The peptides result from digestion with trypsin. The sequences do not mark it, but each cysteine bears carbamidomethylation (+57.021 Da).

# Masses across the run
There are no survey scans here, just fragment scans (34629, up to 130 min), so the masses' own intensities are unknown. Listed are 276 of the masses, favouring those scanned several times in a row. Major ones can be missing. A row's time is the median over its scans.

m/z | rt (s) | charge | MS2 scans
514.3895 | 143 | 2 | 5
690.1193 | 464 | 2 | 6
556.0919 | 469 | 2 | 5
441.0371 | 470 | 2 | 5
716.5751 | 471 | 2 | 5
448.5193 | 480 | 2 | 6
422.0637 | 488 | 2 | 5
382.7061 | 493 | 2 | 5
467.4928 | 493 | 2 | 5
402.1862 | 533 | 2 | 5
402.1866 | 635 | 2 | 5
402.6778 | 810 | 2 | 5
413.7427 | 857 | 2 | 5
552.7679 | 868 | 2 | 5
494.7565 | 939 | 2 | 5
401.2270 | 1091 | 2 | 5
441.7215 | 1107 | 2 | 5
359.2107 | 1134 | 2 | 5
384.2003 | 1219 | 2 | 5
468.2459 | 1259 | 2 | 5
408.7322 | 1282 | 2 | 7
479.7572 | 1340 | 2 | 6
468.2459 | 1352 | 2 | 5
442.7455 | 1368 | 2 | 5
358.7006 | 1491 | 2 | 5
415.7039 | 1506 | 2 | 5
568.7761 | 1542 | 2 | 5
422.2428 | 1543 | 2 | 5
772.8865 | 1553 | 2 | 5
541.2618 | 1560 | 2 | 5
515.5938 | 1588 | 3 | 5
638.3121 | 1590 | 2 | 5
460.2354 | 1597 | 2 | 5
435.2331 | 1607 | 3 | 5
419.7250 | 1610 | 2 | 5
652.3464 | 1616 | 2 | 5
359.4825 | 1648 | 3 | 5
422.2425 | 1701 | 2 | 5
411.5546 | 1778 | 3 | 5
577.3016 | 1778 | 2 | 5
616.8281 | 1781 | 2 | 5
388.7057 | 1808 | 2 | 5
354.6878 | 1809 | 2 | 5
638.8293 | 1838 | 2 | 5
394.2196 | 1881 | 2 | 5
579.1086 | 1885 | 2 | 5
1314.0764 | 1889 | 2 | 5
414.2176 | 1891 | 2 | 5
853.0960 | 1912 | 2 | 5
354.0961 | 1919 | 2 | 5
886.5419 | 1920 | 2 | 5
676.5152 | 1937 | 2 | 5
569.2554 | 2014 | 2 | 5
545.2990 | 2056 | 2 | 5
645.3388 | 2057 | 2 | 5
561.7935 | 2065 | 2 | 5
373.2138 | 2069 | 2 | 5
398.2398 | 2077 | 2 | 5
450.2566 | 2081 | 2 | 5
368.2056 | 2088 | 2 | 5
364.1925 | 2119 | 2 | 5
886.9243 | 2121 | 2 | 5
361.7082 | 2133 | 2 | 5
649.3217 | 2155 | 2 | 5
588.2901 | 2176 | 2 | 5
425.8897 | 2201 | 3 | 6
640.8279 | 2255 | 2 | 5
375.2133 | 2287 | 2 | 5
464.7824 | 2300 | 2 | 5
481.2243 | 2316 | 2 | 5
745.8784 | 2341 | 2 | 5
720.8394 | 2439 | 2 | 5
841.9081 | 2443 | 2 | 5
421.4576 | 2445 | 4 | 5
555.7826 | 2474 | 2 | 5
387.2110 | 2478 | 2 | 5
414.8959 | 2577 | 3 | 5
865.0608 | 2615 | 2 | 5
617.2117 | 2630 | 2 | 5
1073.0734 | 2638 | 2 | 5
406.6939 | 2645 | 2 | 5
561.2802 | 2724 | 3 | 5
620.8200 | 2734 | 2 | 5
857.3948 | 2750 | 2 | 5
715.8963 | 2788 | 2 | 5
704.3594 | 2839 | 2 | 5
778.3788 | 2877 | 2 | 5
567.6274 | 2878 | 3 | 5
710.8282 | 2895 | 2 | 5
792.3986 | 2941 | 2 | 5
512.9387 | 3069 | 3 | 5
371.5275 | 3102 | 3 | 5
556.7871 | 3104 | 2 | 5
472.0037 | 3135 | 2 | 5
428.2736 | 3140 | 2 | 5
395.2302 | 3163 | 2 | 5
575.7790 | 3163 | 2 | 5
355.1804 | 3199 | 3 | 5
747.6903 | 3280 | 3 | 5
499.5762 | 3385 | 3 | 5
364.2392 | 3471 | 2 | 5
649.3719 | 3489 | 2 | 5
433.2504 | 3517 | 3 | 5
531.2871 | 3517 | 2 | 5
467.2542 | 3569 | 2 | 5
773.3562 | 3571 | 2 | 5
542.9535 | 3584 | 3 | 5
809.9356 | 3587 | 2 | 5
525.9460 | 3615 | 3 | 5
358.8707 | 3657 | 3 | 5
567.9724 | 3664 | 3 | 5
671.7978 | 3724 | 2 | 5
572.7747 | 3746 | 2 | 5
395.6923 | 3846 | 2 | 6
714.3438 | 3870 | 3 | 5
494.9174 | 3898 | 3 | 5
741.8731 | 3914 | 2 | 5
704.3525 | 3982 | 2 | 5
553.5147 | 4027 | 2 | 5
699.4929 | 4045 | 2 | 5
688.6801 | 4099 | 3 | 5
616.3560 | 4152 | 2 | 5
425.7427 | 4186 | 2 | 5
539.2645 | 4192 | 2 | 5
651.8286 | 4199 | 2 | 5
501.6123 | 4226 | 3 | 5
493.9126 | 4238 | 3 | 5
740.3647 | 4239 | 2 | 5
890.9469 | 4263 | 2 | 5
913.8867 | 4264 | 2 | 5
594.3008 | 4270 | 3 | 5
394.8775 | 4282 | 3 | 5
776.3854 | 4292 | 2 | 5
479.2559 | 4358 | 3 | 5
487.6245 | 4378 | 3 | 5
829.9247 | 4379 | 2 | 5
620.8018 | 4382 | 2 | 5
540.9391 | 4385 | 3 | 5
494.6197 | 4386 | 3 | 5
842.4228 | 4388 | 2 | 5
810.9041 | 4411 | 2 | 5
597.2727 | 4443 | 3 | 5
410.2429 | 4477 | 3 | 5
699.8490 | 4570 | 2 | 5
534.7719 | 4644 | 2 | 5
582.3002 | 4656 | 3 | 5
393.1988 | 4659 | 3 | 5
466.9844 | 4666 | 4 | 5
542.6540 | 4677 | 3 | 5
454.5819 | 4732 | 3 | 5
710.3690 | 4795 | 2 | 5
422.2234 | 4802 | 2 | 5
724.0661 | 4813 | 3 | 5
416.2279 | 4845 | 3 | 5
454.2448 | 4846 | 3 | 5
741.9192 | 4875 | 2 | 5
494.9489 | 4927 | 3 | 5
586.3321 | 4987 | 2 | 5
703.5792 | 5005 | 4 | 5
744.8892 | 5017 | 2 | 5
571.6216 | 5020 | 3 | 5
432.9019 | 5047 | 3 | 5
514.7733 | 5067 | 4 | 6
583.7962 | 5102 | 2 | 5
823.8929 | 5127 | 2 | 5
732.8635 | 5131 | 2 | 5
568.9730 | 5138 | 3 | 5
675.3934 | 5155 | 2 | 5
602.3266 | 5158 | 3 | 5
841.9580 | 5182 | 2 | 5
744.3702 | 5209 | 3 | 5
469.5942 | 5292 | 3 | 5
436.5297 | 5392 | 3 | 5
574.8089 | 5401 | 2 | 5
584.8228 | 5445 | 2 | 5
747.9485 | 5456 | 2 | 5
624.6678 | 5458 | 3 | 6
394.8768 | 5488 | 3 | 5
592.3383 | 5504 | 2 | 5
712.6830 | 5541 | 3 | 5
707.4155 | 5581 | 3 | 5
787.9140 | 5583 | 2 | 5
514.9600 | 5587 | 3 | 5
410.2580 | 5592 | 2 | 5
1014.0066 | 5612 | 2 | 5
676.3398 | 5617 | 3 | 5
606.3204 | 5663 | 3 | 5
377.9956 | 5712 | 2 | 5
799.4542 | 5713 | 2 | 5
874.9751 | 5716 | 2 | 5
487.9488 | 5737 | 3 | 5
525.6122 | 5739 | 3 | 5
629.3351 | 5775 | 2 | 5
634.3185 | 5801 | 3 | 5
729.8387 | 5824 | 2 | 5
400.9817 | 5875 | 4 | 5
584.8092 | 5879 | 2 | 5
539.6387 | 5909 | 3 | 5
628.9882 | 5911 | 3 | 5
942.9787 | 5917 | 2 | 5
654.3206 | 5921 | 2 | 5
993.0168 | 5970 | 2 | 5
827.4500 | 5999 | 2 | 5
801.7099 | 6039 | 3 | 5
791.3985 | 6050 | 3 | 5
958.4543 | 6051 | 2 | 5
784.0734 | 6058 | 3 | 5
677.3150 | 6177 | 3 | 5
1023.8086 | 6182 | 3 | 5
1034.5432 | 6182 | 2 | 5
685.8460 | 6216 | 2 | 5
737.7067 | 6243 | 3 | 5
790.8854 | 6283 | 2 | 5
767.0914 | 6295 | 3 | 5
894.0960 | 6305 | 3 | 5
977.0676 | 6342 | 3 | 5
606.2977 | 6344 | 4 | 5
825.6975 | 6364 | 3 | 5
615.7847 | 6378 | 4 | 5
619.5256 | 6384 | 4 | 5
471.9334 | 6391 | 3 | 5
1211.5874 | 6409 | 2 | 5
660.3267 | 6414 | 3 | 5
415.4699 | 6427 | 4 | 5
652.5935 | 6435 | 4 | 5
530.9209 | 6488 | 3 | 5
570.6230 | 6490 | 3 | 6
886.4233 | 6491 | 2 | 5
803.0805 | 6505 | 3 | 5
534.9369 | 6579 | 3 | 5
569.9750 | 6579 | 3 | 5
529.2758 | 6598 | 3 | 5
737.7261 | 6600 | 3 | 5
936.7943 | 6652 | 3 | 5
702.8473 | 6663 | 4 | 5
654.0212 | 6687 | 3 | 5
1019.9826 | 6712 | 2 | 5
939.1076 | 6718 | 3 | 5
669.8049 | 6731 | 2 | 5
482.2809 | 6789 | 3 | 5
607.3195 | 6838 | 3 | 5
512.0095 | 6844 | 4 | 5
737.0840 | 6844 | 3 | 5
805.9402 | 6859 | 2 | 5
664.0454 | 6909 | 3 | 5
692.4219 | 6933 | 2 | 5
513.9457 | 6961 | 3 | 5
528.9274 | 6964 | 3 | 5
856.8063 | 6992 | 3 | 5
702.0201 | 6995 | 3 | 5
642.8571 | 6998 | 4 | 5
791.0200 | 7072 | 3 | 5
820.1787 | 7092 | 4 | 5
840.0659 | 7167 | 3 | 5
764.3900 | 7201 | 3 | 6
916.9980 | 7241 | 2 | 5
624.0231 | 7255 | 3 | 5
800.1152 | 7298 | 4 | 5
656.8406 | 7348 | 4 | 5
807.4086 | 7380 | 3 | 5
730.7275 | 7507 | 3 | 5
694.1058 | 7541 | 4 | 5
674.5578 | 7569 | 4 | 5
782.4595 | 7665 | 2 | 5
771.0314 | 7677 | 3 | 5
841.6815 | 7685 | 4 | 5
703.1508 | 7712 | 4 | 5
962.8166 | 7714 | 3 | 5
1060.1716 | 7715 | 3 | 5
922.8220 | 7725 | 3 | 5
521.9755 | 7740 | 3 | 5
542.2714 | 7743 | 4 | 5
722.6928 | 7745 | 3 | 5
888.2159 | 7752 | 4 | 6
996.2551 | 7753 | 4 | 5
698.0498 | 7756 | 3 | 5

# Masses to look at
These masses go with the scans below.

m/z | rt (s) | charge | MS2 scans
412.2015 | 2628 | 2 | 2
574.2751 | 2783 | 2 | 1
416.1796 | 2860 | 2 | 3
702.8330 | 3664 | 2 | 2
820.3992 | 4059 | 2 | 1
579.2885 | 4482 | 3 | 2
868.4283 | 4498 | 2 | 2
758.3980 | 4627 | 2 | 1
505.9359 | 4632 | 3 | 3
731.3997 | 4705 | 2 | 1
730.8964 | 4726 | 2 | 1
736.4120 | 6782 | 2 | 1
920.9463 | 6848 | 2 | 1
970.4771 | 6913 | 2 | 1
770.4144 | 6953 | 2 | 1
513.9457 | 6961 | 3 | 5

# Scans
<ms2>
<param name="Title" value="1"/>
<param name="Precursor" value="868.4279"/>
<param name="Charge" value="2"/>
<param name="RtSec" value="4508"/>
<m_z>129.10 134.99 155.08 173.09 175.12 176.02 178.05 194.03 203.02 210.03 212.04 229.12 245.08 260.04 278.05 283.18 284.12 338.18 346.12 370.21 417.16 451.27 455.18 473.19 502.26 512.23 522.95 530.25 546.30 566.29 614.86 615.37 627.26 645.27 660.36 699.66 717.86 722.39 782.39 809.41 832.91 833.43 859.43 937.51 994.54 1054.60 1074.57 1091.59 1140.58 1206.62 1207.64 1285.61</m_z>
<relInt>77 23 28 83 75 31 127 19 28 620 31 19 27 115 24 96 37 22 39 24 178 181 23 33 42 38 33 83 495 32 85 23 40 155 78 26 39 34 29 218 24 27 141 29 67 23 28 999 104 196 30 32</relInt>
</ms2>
Interpreted peaks: 155.08 [b2-H2O], 173.09 [b2], 175.12 [y1], 229.12 [int(DL)], 245.08 [int(ED)], 283.18 [int(PGK)], 284.12 [b3-H2O], 338.18 [y2], 346.12 [int(TED)], 370.21 [int(PGKS)], 417.16 [b4], 451.27 [y3], 473.19 [int(EDLD)], 502.26 [a5], 512.23 [b5-H2O], 530.25 [b5], 546.30 [y10^2], 566.29 [y4], 627.26 [b6-H2O], 645.27 [b6], 660.36 [y12^2], 717.86 [y13^2], 722.39 [y6], 782.39 [y14^2], 809.41 [y7], 832.91 [y15^2], 859.43 [precursor-H2O^2], 937.51 [y8], 994.54 [y9], 1074.57 [y10-NH3], 1091.59 [y10], 1206.62 [y11], 1285.61 [b13]
Top hit: ATEDLDPGKSGVDIYR [confident]

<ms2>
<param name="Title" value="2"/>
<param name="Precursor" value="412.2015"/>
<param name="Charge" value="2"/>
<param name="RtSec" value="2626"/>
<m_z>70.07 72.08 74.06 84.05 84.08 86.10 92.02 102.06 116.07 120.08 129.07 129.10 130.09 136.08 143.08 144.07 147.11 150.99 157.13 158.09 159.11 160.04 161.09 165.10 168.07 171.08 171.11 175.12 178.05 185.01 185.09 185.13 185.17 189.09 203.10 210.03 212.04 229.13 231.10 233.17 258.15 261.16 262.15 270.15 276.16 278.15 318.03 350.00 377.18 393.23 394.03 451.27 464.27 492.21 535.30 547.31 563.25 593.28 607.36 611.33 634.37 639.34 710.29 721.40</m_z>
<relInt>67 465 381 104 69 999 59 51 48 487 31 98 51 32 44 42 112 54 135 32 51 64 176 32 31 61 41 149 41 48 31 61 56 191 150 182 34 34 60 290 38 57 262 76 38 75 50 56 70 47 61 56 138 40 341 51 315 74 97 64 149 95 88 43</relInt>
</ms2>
Interpreted peaks: 86.10 [imm L/I], 120.08 [imm F], 158.09 [y1-NH3], 175.12 [y1], 233.17 [a2], 261.16 [b2], 262.15 [y2], 377.18 [y3], 492.21 [y4], 563.25 [y5]
Top hit: LFADDSR [fairly confident]
Another precursor seems to contribute: TSVAAFAR (2+), giving 189.09 [b2], 393.23 [y3], 535.30 [y5], 634.37 [y6], 721.40 [y7]

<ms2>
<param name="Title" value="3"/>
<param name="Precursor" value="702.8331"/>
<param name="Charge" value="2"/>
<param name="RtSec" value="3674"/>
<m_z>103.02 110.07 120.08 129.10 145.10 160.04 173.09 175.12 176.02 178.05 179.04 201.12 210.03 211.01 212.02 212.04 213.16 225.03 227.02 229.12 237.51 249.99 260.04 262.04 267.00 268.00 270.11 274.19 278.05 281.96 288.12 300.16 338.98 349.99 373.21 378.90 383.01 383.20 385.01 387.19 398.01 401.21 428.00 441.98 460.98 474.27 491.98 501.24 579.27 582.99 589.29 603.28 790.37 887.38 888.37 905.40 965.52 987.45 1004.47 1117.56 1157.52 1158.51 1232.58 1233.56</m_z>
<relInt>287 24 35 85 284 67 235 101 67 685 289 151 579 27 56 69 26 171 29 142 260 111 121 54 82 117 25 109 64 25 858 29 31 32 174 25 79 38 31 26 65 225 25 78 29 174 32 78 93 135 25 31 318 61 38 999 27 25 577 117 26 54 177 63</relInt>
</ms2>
Interpreted peaks: 145.10 [a2], 173.09 [b2], 175.12 [y1], 201.12 [int(DL-CO)], 213.16 [int(LV)], 229.12 [int(DL)], 270.11 [b3-H2O], 274.19 [y2], 288.12 [b3], 300.16 [int(ADL)], 373.21 [a4], 383.20 [b4-H2O], 401.21 [b4], 474.27 [y4], 589.29 [y5], 790.37 [y7], 888.37 [y8-NH3], 905.40 [y8], 1004.47 [y9], 1117.56 [y10], 1232.58 [y11]
Top hit: TADLVDSNDAEVR [confident]

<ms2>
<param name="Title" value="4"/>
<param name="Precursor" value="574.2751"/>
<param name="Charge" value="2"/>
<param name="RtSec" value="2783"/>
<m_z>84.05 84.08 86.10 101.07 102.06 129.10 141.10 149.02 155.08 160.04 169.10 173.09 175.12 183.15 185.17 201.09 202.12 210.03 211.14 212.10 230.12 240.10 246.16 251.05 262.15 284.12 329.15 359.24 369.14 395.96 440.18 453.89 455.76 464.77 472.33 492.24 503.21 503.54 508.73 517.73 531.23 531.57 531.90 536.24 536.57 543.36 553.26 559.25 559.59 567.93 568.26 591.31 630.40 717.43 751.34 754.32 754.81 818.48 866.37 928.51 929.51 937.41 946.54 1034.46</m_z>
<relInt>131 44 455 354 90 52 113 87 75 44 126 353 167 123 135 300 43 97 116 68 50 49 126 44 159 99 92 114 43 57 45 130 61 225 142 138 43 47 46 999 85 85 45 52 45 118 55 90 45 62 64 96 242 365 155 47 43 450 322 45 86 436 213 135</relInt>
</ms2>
Interpreted peaks: 84.05 [imm E-H2O], 86.10 [imm L/I], 102.06 [imm E], 175.12 [y1], 183.15 [a2], 211.14 [b2], 262.15 [y2], 284.12 [int(PAD)], 492.24 [y4], 508.73 [y9-H2O^2], 517.73 [y9^2], 591.31 [y5], 751.34 [y6], 866.37 [y7], 937.41 [y8], 1034.46 [y9]
Top hit: LPADCVTESR [confident]
Another precursor seems to contribute: AEQTSSALLAR (2+), giving 201.09 [b2], 246.16 [y2], 329.15 [b3], 359.24 [y3], 472.33 [y4], 543.36 [y5], 630.40 [y6], 717.43 [y7], 818.48 [y8], 946.54 [y9]

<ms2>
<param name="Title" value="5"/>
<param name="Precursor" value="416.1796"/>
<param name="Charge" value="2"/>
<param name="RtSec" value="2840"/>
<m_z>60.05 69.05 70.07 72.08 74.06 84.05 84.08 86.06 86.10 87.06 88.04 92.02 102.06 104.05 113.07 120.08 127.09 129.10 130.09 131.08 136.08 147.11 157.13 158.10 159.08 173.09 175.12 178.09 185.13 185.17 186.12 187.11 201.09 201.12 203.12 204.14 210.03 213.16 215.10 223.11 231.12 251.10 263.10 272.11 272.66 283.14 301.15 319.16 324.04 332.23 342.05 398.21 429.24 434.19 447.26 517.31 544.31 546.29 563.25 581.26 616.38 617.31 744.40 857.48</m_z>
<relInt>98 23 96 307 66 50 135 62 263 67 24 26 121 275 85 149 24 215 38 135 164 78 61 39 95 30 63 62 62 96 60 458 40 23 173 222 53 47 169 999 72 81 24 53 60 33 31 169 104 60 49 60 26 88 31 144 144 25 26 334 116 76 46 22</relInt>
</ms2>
Interpreted peaks: 60.05 [a1], 84.08 [imm K-NH3], 88.04 [imm D], 120.08 [imm F], 129.10 [y1-H2O], 130.09 [y1-NH3], 136.08 [imm Y], 147.11 [y1], 186.12 [y2-H2O], 187.11 [y2-NH3], 204.14 [y2], 223.11 [a2], 251.10 [b2], 263.10 [int(FD)], 301.15 [y3-H2O], 319.16 [y3], 434.19 [y4], 563.25 [y5-H2O], 581.26 [y5]
Top hit: SYFDDGK [confident]
Another precursor seems to contribute: GTMVLAEPDGKK (3+), giving 159.08 [b2], 332.23 [y3], 447.26 [y4], 544.31 [y5], 857.48 [y8]

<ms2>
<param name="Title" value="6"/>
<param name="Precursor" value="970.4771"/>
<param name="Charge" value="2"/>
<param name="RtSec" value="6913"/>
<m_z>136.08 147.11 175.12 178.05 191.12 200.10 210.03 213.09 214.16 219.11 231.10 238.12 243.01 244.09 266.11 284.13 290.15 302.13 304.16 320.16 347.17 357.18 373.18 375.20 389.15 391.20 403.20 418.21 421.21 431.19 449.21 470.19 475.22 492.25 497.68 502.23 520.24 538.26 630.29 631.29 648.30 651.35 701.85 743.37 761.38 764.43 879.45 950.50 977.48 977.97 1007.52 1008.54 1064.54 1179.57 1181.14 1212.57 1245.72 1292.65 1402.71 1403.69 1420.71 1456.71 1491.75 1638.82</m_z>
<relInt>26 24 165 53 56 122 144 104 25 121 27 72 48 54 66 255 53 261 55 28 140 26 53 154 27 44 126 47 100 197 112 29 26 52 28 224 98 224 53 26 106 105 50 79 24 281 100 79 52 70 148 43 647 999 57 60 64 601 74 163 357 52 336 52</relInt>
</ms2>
Interpreted peaks: 136.08 [imm Y], 175.12 [y1], 191.12 [int(AF-CO)], 200.10 [int(AQ)], 213.09 [b2-H2O], 219.11 [int(AF)], 231.10 [b2], 244.09 [int(GAD)], 284.13 [b3-H2O], 290.15 [int(AFA)], 302.13 [b3], 304.16 [y2], 320.16 [int(TAF)], 347.17 [int(FAQ)], 357.18 [int(QID)], 375.20 [y3], 391.20 [int(TAFA)], 418.21 [int(AFAQ)], 421.21 [a4], 431.19 [b4-H2O], 449.21 [b4], 502.23 [b5-H2O], 520.24 [b5], 538.26 [y4], 630.29 [b6-H2O], 648.30 [b6], 651.35 [y5], 701.85 [y13-H2O^2], 743.37 [b7-H2O], 761.38 [b7], 764.43 [y6], 879.45 [y7], 950.50 [y8], 1007.52 [y9], 1064.54 [y10], 1179.57 [y11], 1292.65 [y12], 1403.69 [y13-NH3], 1420.71 [y13], 1491.75 [y14], 1638.82 [y15]
Top hit: ETAFAQIDGGADLLYAER [confident]

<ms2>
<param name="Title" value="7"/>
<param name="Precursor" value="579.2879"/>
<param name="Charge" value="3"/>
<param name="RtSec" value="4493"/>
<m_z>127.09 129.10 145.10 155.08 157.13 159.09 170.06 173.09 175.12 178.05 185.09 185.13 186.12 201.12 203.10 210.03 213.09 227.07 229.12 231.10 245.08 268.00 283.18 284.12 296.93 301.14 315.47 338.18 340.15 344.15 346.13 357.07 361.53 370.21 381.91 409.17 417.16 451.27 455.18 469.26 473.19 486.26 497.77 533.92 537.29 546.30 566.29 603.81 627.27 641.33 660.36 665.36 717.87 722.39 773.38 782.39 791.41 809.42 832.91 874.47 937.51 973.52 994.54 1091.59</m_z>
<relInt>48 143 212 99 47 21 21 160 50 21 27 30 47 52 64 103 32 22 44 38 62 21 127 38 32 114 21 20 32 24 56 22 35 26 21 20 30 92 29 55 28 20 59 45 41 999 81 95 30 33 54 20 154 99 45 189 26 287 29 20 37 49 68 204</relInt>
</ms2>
The same neutral mass as scan 1, in a different charge state and at about the same time. The peaks in common include scan 1's y8, y9, y10, y10^2, y12^2, y13^2, y14^2 and y15^2.
Interpreted peaks: 145.10 [a2], 155.08 [b2-H2O], 173.09 [b2], 175.12 [y1], 185.09 [int(DP-CO)], 186.12 [int(GK)], 201.12 [int(DL-CO)], 203.10 [int(TE-CO)], 213.09 [int(DP)], 227.07 [int(ED-H2O)], 229.12 [int(DL)], 231.10 [int(TE)], 245.08 [int(ED)], 283.18 [int(PGK)], 284.12 [b3-H2O], 338.18 [y2], 344.15 [int(DLD)], 346.13 [int(TED)], 370.21 [int(PGKS)], 417.16 [b4], 451.27 [y3], 469.26 [y8^2], 473.19 [int(EDLD)], 497.77 [y9^2], 537.29 [y10-H2O^2], 546.30 [y10^2], 566.29 [y4], 603.81 [y11^2], 627.27 [b6-H2O], 660.36 [y12^2], 665.36 [y5], 717.87 [y13^2], 722.39 [y6], 773.38 [y14-H2O^2], 782.39 [y14^2], 791.41 [y7-H2O], 809.42 [y7], 832.91 [y15^2], 937.51 [y8], 994.54 [y9], 1091.59 [y10]
Top hit: ATEDLDPGKSGVDIYR [confident]

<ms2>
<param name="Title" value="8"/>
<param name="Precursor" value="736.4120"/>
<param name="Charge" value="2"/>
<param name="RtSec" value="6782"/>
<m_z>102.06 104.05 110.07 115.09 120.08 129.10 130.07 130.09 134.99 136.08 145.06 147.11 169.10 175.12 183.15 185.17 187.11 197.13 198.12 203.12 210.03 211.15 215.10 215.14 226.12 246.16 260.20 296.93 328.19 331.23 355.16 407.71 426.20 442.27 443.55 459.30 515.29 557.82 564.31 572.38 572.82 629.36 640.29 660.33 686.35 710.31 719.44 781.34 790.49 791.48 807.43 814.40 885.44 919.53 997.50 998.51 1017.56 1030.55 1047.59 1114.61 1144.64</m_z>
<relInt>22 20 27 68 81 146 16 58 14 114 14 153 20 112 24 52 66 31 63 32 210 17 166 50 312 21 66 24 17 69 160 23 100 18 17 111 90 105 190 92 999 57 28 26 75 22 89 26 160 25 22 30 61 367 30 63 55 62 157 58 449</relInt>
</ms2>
Interpreted peaks: 102.06 [imm E], 120.08 [imm F], 129.10 [y1-H2O], 130.09 [y1-NH3], 147.11 [y1], 183.15 [int(IP-CO)], 187.11 [a2], 198.12 [int(PQ-CO)], 211.15 [int(IP)], 215.10 [b2], 226.12 [int(PQ)], 260.20 [y2], 328.19 [b3], 331.23 [y3], 355.16 [int(PQE)], 426.20 [int(PQEA)], 442.27 [y4-NH3], 459.30 [y4], 515.29 [y9-H2O^2], 564.31 [y10-NH3^2], 572.38 [y5], 572.82 [y10^2], 629.36 [y11^2], 686.35 [int(PQEAFI)], 719.44 [y6], 790.49 [y7], 919.53 [y8], 1030.55 [y9-NH3], 1047.59 [y9], 1144.64 [y10]
Top hit: VDIPQEAFIQALK [confident]

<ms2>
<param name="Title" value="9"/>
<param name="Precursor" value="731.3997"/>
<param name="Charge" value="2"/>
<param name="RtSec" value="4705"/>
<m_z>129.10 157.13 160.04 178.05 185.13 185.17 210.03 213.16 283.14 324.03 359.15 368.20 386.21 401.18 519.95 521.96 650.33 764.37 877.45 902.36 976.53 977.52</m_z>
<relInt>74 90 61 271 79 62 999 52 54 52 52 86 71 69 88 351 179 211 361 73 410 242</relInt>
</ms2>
Interpreted peaks: 157.13 [a2], 185.13 [b2], 368.20 [b4-H2O], 386.21 [b4], 650.33 [y6], 764.37 [y7], 877.45 [y8], 976.53 [y9]
Top hit: ALNSVVINPYASGR at M+1 [fairly confident]

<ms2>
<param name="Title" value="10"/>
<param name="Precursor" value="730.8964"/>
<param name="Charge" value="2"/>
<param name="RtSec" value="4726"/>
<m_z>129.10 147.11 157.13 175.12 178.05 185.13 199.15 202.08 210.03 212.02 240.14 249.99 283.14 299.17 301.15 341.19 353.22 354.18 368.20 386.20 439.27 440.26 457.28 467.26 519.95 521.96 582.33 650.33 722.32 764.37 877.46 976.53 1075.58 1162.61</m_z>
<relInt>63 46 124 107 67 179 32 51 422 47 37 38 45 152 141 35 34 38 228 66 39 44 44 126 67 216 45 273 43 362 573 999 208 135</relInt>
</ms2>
Interpreted peaks: 157.13 [a2], 175.12 [y1], 185.13 [b2], 199.15 [int(VV)], 202.08 [int(NS)], 299.17 [b3], 368.20 [b4-H2O], 386.20 [b4], 467.26 [b5-H2O], 650.33 [y6], 764.37 [y7], 877.46 [y8], 976.53 [y9], 1075.58 [y10]
Top hit: ALNSVVINPYASGR [confident]

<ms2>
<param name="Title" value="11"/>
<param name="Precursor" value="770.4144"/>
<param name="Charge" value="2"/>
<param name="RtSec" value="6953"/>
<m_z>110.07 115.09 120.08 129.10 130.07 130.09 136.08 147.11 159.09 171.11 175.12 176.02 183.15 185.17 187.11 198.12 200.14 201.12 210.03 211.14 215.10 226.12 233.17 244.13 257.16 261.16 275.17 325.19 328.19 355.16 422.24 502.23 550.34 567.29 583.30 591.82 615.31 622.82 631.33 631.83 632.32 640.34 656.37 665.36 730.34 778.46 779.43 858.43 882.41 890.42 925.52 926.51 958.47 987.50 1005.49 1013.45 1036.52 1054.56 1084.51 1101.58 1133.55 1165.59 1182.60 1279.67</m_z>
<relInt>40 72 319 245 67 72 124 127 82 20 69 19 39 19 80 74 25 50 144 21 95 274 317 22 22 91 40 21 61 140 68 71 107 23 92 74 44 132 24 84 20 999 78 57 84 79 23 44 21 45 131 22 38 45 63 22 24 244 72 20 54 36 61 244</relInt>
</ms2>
Interpreted peaks: 120.08 [imm F], 129.10 [y1-H2O], 130.09 [y1-NH3], 147.11 [y1], 183.15 [int(LP-CO)], 198.12 [int(PQ-CO)], 211.14 [int(LP)], 226.12 [int(PQ)], 233.17 [a2], 244.13 [int(DK)], 257.16 [y2-H2O], 261.16 [b2], 275.17 [y2], 355.16 [int(PQE)], 422.24 [y3], 502.23 [int(PQEF)], 550.34 [y4], 583.30 [y9-NH3^2], 591.82 [y9^2], 615.31 [b5], 631.33 [y10-H2O^2], 631.83 [y10-NH3^2], 640.34 [y10^2], 665.36 [y5], 730.34 [int(PQEFLD)], 778.46 [y6], 858.43 [b7-NH3], 925.52 [y7], 1054.56 [y8], 1101.58 [b9-NH3], 1165.59 [y9-NH3], 1182.60 [y9], 1279.67 [y10]
Top hit: FLPQEFLDKFQK [confident]

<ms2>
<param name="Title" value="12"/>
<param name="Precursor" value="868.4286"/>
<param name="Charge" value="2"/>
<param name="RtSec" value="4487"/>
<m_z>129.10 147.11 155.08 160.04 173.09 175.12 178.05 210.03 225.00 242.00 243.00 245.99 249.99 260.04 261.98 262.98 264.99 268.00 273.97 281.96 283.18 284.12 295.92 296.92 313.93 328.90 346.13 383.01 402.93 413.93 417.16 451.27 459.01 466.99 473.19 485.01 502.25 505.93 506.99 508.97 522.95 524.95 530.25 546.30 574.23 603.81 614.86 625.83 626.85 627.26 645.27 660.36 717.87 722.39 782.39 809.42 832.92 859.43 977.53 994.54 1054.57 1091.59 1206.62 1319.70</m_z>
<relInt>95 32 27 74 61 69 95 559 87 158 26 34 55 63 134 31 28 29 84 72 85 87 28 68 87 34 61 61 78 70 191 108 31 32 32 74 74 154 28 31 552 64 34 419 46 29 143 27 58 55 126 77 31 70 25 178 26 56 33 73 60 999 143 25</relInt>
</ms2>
The same neutral mass as scan 7, at another charge and at about the same time. Shared peaks include that scan's y9, y10, y10^2, y11^2, y12^2, y13^2, y14^2 and y15^2.
Interpreted peaks: 155.08 [b2-H2O], 173.09 [b2], 175.12 [y1], 283.18 [int(PGK)], 284.12 [b3-H2O], 346.13 [int(TED)], 417.16 [b4], 451.27 [y3], 473.19 [int(EDLD)], 502.25 [a5], 530.25 [b5], 546.30 [y10^2], 603.81 [y11^2], 627.26 [b6-H2O], 645.27 [b6], 660.36 [y12^2], 717.87 [y13^2], 722.39 [y6], 782.39 [y14^2], 809.42 [y7], 832.92 [y15^2], 859.43 [precursor-H2O^2], 994.54 [y9], 1091.59 [y10], 1206.62 [y11], 1319.70 [y12]
Top hit: ATEDLDPGKSGVDIYR [confident]

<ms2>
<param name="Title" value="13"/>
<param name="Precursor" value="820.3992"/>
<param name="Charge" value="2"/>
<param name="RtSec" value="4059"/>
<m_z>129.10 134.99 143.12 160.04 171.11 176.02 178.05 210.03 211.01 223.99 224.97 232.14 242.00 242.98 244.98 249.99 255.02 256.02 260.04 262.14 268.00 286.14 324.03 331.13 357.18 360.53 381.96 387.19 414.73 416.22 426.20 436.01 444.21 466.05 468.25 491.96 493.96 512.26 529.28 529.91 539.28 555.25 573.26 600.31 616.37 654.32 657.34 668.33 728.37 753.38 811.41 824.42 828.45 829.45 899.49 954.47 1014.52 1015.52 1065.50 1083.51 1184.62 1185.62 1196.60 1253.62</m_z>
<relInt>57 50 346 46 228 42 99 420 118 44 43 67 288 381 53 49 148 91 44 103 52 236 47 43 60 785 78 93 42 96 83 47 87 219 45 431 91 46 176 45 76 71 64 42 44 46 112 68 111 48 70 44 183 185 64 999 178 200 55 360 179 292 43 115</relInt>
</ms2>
Interpreted peaks: 143.12 [a2], 171.11 [b2], 232.14 [y2], 286.14 [int(DGI)], 331.13 [int(GTDG)], 387.19 [b4], 416.22 [a5], 426.20 [b5-H2O], 444.21 [b5], 529.28 [y5], 539.28 [b6-H2O], 600.31 [y6], 657.34 [y7], 668.33 [b7-H2O], 728.37 [y8], 811.41 [precursor-H2O^2], 954.47 [y10], 1065.50 [y11-H2O], 1083.51 [y11], 1196.60 [y12], 1253.62 [y13]
Top hit: IGTDGIEPEAGAPAEGR [confident]

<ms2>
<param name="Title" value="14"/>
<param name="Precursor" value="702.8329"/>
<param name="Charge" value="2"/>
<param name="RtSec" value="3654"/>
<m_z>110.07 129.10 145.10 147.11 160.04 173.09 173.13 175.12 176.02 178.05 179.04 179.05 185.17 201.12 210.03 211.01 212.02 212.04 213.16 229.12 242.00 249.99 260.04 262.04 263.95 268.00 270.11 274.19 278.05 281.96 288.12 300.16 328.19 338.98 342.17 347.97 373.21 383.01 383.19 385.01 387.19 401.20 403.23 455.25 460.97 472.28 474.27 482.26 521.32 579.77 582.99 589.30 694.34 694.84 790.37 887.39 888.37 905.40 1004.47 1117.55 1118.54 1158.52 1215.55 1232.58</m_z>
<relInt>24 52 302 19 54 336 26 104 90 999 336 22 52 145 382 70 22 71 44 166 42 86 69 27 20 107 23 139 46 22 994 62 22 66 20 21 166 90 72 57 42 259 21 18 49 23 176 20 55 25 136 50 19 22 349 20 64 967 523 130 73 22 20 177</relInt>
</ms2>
The same precursor as scan 3 and at about the same time. Shared peaks include scan 3's y2, y4, y5, y7, y8, y9, y10 and y11.
Interpreted peaks: 145.10 [a2], 173.09 [b2], 175.12 [y1], 185.17 [int(LV-CO)], 201.12 [int(DL-CO)], 213.16 [int(LV)], 229.12 [int(DL)], 270.11 [b3-H2O], 274.19 [y2], 288.12 [b3], 300.16 [int(ADL)], 328.19 [int(DLV)], 373.21 [a4], 383.19 [b4-H2O], 401.20 [b4], 403.23 [y3], 474.27 [y4], 482.26 [b5-H2O], 589.30 [y5], 790.37 [y7], 887.39 [y8-H2O], 888.37 [y8-NH3], 905.40 [y8], 1004.47 [y9], 1117.55 [y10], 1215.55 [y11-NH3], 1232.58 [y11]
Top hit: TADLVDSNDAEVR [confident]

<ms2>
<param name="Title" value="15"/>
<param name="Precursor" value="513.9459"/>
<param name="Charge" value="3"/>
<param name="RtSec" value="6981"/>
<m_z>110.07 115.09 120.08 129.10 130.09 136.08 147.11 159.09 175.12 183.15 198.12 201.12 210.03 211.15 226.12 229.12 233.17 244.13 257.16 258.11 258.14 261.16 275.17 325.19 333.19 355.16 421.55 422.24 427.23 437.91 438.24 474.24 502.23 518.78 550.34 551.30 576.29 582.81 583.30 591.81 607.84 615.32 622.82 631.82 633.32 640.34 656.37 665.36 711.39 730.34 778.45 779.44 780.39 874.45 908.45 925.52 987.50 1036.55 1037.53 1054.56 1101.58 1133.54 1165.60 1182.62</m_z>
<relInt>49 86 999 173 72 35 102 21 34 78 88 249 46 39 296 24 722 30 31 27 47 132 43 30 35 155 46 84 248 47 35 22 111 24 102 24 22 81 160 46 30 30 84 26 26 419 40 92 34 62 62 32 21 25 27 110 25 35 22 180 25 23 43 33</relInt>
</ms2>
Same neutral mass as scan 11, at another charge and at about the same time. Shared peaks include that scan's y4, y5, y6, y7, y8, y9, y9^2 and y10^2.
Interpreted peaks: 120.08 [imm F], 129.10 [y1-H2O], 130.09 [y1-NH3], 147.11 [y1], 183.15 [int(LP-CO)], 198.12 [int(PQ-CO)], 201.12 [int(LD-CO)], 211.15 [int(LP)], 226.12 [int(PQ)], 229.12 [int(LD)], 233.17 [a2], 244.13 [int(DK)], 257.16 [y2-H2O], 258.11 [int(QE)], 258.14 [y2-NH3], 261.16 [b2], 275.17 [y2], 355.16 [int(PQE)], 422.24 [y3], 427.23 [y10^3], 502.23 [int(PQEF)], 518.78 [y8-H2O^2], 550.34 [y4], 582.81 [y9-H2O^2], 583.30 [y9-NH3^2], 591.81 [y9^2], 615.32 [b5], 631.82 [y10-NH3^2], 640.34 [y10^2], 665.36 [y5], 730.34 [int(PQEFLD)], 778.45 [y6], 925.52 [y7], 1036.55 [y8-H2O], 1037.53 [y8-NH3], 1054.56 [y8], 1165.60 [y9-NH3], 1182.62 [y9]
Top hit: FLPQEFLDKFQK [confident]

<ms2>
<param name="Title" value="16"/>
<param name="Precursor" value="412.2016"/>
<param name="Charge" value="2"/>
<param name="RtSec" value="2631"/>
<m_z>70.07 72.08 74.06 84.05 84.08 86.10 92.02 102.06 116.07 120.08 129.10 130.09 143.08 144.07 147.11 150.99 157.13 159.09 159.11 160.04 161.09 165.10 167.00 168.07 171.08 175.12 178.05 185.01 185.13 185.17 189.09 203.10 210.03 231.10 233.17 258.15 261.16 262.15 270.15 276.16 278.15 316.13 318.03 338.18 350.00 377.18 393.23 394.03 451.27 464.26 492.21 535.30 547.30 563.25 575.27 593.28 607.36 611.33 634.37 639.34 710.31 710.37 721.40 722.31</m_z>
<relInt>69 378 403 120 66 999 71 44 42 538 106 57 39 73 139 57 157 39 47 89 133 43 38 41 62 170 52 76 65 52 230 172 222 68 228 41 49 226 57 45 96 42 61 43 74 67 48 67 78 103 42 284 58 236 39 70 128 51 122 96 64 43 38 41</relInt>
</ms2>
Same precursor as scan 2 and at about the same time. Recurring here: that scan's b2, y1, y2, y3, y4 and y5.
Interpreted peaks: 86.10 [imm L/I], 120.08 [imm F], 175.12 [y1], 233.17 [a2], 261.16 [b2], 262.15 [y2], 377.18 [y3], 492.21 [y4], 563.25 [y5], 710.31 [y6]
Top hit: LFADDSR [confident]
Another precursor seems to contribute: TSVAAFAR (2+), giving 189.09 [b2], 393.23 [y3], 464.26 [y4], 535.30 [y5], 634.37 [y6], 721.40 [y7]

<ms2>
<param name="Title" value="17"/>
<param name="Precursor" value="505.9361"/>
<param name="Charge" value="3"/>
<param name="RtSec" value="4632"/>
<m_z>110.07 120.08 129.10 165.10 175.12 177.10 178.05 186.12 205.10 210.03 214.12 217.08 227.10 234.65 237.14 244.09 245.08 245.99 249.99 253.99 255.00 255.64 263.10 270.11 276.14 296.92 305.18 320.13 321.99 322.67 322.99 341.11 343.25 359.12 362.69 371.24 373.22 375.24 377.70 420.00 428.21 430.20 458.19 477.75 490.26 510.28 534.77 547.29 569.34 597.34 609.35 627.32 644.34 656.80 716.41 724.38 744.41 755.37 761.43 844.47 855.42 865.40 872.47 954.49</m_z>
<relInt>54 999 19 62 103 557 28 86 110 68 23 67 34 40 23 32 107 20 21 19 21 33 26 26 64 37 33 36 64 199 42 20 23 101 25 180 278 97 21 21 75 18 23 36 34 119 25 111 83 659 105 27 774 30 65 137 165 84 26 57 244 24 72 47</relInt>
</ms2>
Interpreted peaks: 120.08 [imm F], 175.12 [y1], 186.12 [b3^2], 217.08 [int(DT)], 227.10 [int(PE)], 234.65 [b4^2], 270.11 [int(PGD)], 276.14 [int(FQ)], 322.67 [y6^2], 343.25 [a3], 371.24 [b3], 375.24 [y3], 377.70 [y7-H2O^2], 490.26 [y4], 547.29 [y5], 569.34 [a5], 597.34 [b5], 644.34 [y6], 716.41 [a6], 744.41 [b6], 755.37 [y7-NH3], 844.47 [a7], 872.47 [b7]
Top hit: RTLPEFQPGDTVR [confident]
Another precursor seems to contribute: GFDENVMDVHPTR (3+), giving 205.10 [b2], 320.13 [b3], 373.22 [y3], 510.28 [y4], 609.35 [y5], 724.38 [y6], 855.42 [y7], 954.49 [y8]

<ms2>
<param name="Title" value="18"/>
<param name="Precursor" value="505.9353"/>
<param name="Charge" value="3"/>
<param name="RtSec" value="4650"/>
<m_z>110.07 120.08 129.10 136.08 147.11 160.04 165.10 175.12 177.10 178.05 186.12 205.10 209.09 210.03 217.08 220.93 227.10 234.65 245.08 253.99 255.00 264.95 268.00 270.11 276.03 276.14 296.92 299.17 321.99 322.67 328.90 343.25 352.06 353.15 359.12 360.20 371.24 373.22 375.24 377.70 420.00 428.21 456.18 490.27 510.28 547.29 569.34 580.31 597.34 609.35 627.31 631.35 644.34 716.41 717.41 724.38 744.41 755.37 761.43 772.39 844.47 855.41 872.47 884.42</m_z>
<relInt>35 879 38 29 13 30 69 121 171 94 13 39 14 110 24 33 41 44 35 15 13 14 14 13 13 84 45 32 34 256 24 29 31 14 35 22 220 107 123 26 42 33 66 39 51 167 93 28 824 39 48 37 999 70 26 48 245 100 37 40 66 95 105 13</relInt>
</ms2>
Same precursor as scan 17 and at about the same time. Recurring here: that scan's b6, b7, y1, y3, y4, y5, y6 and y6^2.
Interpreted peaks: 120.08 [imm F], 175.12 [y1], 186.12 [b3^2], 209.09 [int(PE-H2O)], 217.08 [int(DT)], 227.10 [int(PE)], 234.65 [b4^2], 270.11 [int(PGD)], 276.14 [int(FQ)], 299.17 [b5^2], 322.67 [y6^2], 343.25 [a3], 371.24 [b3], 375.24 [y3], 377.70 [y7-H2O^2], 490.27 [y4], 547.29 [y5], 569.34 [a5], 580.31 [b5-NH3], 597.34 [b5], 627.31 [y6-NH3], 644.34 [y6], 716.41 [a6], 744.41 [b6], 755.37 [y7-NH3], 772.39 [y7], 844.47 [a7], 872.47 [b7]
Top hit: RTLPEFQPGDTVR [confident]

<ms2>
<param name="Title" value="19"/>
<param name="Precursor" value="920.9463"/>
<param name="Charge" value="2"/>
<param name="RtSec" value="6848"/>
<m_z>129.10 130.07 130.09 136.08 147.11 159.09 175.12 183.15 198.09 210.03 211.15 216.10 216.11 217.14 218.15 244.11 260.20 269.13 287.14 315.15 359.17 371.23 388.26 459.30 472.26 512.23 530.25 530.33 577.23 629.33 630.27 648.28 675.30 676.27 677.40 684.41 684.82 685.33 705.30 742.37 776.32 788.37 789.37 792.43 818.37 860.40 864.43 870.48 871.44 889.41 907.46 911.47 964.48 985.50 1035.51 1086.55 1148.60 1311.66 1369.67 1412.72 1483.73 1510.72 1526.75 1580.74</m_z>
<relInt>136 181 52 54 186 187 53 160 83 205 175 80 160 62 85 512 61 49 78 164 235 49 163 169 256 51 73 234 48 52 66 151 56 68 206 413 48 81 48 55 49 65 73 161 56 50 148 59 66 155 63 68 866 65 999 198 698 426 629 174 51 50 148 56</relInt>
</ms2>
Interpreted peaks: 129.10 [y1-H2O], 130.09 [y1-NH3], 136.08 [imm Y], 147.11 [y1], 159.09 [imm W], 198.09 [int(NT-H2O)], 216.10 [int(NT)], 216.11 [a2], 244.11 [b2], 260.20 [y2], 269.13 [int(ANT-H2O)], 287.14 [int(ANT)], 315.15 [b3], 371.23 [y3-NH3], 388.26 [y3], 459.30 [y4], 512.23 [b5-H2O], 530.25 [b5], 530.33 [y5], 675.30 [b6-H2O], 676.27 [b6-NH3], 677.40 [y6], 788.37 [b7-H2O], 792.43 [y7], 860.40 [b8-NH3], 907.46 [y8], 964.48 [y9], 1035.51 [y10], 1148.60 [y11], 1311.66 [y12], 1412.72 [y13], 1526.75 [y14]
Top hit: GWANTYLAGDDFAAQLK [confident]

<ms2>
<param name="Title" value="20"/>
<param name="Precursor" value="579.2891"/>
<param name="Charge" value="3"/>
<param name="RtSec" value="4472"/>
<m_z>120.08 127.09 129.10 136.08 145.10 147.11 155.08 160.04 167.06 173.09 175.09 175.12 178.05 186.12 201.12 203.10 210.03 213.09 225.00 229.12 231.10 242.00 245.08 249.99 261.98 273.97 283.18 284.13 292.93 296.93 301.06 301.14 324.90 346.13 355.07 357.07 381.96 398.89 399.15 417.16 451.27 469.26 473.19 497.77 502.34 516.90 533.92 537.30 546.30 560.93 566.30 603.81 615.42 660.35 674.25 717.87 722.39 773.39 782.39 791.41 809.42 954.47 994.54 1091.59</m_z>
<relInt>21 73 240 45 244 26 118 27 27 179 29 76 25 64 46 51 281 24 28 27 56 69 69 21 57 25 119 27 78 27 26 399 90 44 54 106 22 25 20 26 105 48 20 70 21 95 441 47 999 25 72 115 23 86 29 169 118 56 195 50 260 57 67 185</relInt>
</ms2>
The same neutral mass as scan 12, in a different charge state and at about the same time. Recurring here: that scan's y7, y9, y10, y10^2, y11^2, y12^2, y13^2 and y14^2.
Interpreted peaks: 136.08 [imm Y], 145.10 [a2], 155.08 [b2-H2O], 173.09 [b2], 175.12 [y1], 186.12 [int(GK)], 201.12 [int(DL-CO)], 203.10 [int(TE-CO)], 213.09 [int(DP)], 229.12 [int(DL)], 231.10 [int(TE)], 245.08 [int(ED)], 283.18 [int(PGK)], 284.13 [b3-H2O], 346.13 [int(TED)], 399.15 [b4-H2O], 417.16 [b4], 451.27 [y3], 469.26 [y8^2], 473.19 [int(EDLD)], 497.77 [y9^2], 537.30 [y10-H2O^2], 546.30 [y10^2], 566.30 [y4], 603.81 [y11^2], 660.35 [y12^2], 717.87 [y13^2], 722.39 [y6], 773.39 [y14-H2O^2], 782.39 [y14^2], 791.41 [y7-H2O], 809.42 [y7], 994.54 [y9], 1091.59 [y10]
Top hit: ATEDLDPGKSGVDIYR [confident]

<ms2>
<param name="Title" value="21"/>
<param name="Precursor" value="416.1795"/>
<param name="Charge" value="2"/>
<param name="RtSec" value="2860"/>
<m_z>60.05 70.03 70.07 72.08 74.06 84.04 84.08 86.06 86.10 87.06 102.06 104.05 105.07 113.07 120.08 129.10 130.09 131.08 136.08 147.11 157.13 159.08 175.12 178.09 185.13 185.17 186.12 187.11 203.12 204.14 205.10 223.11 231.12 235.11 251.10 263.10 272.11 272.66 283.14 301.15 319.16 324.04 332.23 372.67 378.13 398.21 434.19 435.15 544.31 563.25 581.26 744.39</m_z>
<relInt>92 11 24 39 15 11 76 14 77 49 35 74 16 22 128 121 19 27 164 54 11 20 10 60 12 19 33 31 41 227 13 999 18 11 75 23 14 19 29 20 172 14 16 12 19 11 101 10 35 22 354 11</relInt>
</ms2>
The same precursor as scan 5 and at about the same time. Recurring here: scan 5's b2, y1, y2, y3, y4 and y5.
Interpreted peaks: 60.05 [a1], 84.08 [imm K-NH3], 120.08 [imm F], 129.10 [y1-H2O], 130.09 [y1-NH3], 136.08 [imm Y], 147.11 [y1], 186.12 [y2-H2O], 187.11 [y2-NH3], 204.14 [y2], 223.11 [a2], 235.11 [int(FD-CO)], 251.10 [b2], 263.10 [int(FD)], 301.15 [y3-H2O], 319.16 [y3], 372.67 [y6^2], 378.13 [int(FDD)], 434.19 [y4], 435.15 [int(FDDG)], 563.25 [y5-H2O], 581.26 [y5]
Top hit: SYFDDGK [confident]

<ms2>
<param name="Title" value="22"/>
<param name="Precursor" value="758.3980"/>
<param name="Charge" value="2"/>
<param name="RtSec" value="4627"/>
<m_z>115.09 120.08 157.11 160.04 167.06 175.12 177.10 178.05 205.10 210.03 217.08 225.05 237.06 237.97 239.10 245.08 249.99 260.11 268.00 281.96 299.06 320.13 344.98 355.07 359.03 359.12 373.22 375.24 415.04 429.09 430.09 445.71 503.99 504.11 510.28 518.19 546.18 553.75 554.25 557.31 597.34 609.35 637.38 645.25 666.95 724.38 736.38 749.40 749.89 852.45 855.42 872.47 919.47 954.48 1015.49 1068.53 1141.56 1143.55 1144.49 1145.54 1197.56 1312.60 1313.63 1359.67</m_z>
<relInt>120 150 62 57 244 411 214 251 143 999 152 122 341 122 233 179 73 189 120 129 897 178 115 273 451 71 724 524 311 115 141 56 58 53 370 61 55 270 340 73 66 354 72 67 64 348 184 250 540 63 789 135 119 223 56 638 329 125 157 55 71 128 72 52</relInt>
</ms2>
Same neutral mass as scan 18, in a different charge state and at about the same time. Recurring here: scan 18's b5, b7, y1 and y3.
Interpreted peaks: 120.08 [imm F], 157.11 [y1-H2O], 175.12 [y1], 375.24 [y3], 597.34 [b5], 749.40 [precursor-H2O^2], 749.89 [precursor-NH3^2], 872.47 [b7], 919.47 [y8], 1141.56 [b10], 1359.67 [y12]
Top hit: RTLPEFQPGDTVR [confident]
Another precursor seems to contribute: GFDENVMDVHPTR (2+), giving 205.10 [b2], 320.13 [b3], 373.22 [y3], 510.28 [y4], 609.35 [y5], 724.38 [y6], 855.42 [y7], 1068.53 [y9], 1144.49 [b10], 1312.60 [y11]

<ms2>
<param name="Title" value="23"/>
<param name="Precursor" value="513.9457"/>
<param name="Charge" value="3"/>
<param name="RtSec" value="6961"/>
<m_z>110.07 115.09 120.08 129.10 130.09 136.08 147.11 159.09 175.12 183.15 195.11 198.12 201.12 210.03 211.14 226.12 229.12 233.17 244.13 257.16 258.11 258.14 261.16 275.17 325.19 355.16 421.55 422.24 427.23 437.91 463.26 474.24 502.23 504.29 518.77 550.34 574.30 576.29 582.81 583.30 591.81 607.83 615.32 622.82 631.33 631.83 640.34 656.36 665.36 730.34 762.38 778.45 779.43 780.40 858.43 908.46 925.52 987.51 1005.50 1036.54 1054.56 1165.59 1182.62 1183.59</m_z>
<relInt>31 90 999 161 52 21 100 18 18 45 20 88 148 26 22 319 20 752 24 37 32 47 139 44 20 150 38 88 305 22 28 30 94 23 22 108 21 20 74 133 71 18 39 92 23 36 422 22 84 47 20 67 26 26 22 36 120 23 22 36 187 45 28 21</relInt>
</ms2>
Same precursor as scan 15 and at about the same time. Recurring here: scan 15's y5, y6, y7, y8, y9, y9^2, y10^2 and y10^3.
Interpreted peaks: 120.08 [imm F], 129.10 [y1-H2O], 130.09 [y1-NH3], 147.11 [y1], 183.15 [int(LP-CO)], 198.12 [int(PQ-CO)], 201.12 [int(LD-CO)], 211.14 [int(LP)], 226.12 [int(PQ)], 229.12 [int(LD)], 233.17 [a2], 244.13 [int(DK)], 257.16 [y2-H2O], 258.11 [int(QE)], 258.14 [y2-NH3], 261.16 [b2], 275.17 [y2], 355.16 [int(PQE)], 422.24 [y3], 427.23 [y10^3], 463.26 [y7^2], 502.23 [int(PQEF)], 504.29 [int(FLDK)], 518.77 [y8-H2O^2], 550.34 [y4], 582.81 [y9-H2O^2], 583.30 [y9-NH3^2], 591.81 [y9^2], 615.32 [b5], 631.33 [y10-H2O^2], 631.83 [y10-NH3^2], 640.34 [y10^2], 665.36 [y5], 730.34 [int(PQEFLD)], 762.38 [b6], 778.45 [y6], 925.52 [y7], 1036.54 [y8-H2O], 1054.56 [y8], 1165.59 [y9-NH3], 1182.62 [y9]
Top hit: FLPQEFLDKFQK [confident]

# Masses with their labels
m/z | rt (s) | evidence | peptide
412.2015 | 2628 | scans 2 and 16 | LFADDSR
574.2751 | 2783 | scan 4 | LPADCVTESR
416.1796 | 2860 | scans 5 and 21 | SYFDDGK
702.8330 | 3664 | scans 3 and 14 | TADLVDSNDAEVR
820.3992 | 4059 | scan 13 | IGTDGIEPEAGAPAEGR
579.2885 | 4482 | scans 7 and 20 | ATEDLDPGKSGVDIYR
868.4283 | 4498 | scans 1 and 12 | ATEDLDPGKSGVDIYR
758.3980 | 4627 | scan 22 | RTLPEFQPGDTVR
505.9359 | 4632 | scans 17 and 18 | RTLPEFQPGDTVR
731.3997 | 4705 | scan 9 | ALNSVVINPYASGR at M+1
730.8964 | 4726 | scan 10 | ALNSVVINPYASGR
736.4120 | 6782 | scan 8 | VDIPQEAFIQALK
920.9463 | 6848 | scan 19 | GWANTYLAGDDFAAQLK
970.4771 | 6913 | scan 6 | ETAFAQIDGGADLLYAER
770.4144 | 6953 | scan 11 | FLPQEFLDKFQK
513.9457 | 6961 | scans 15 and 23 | FLPQEFLDKFQK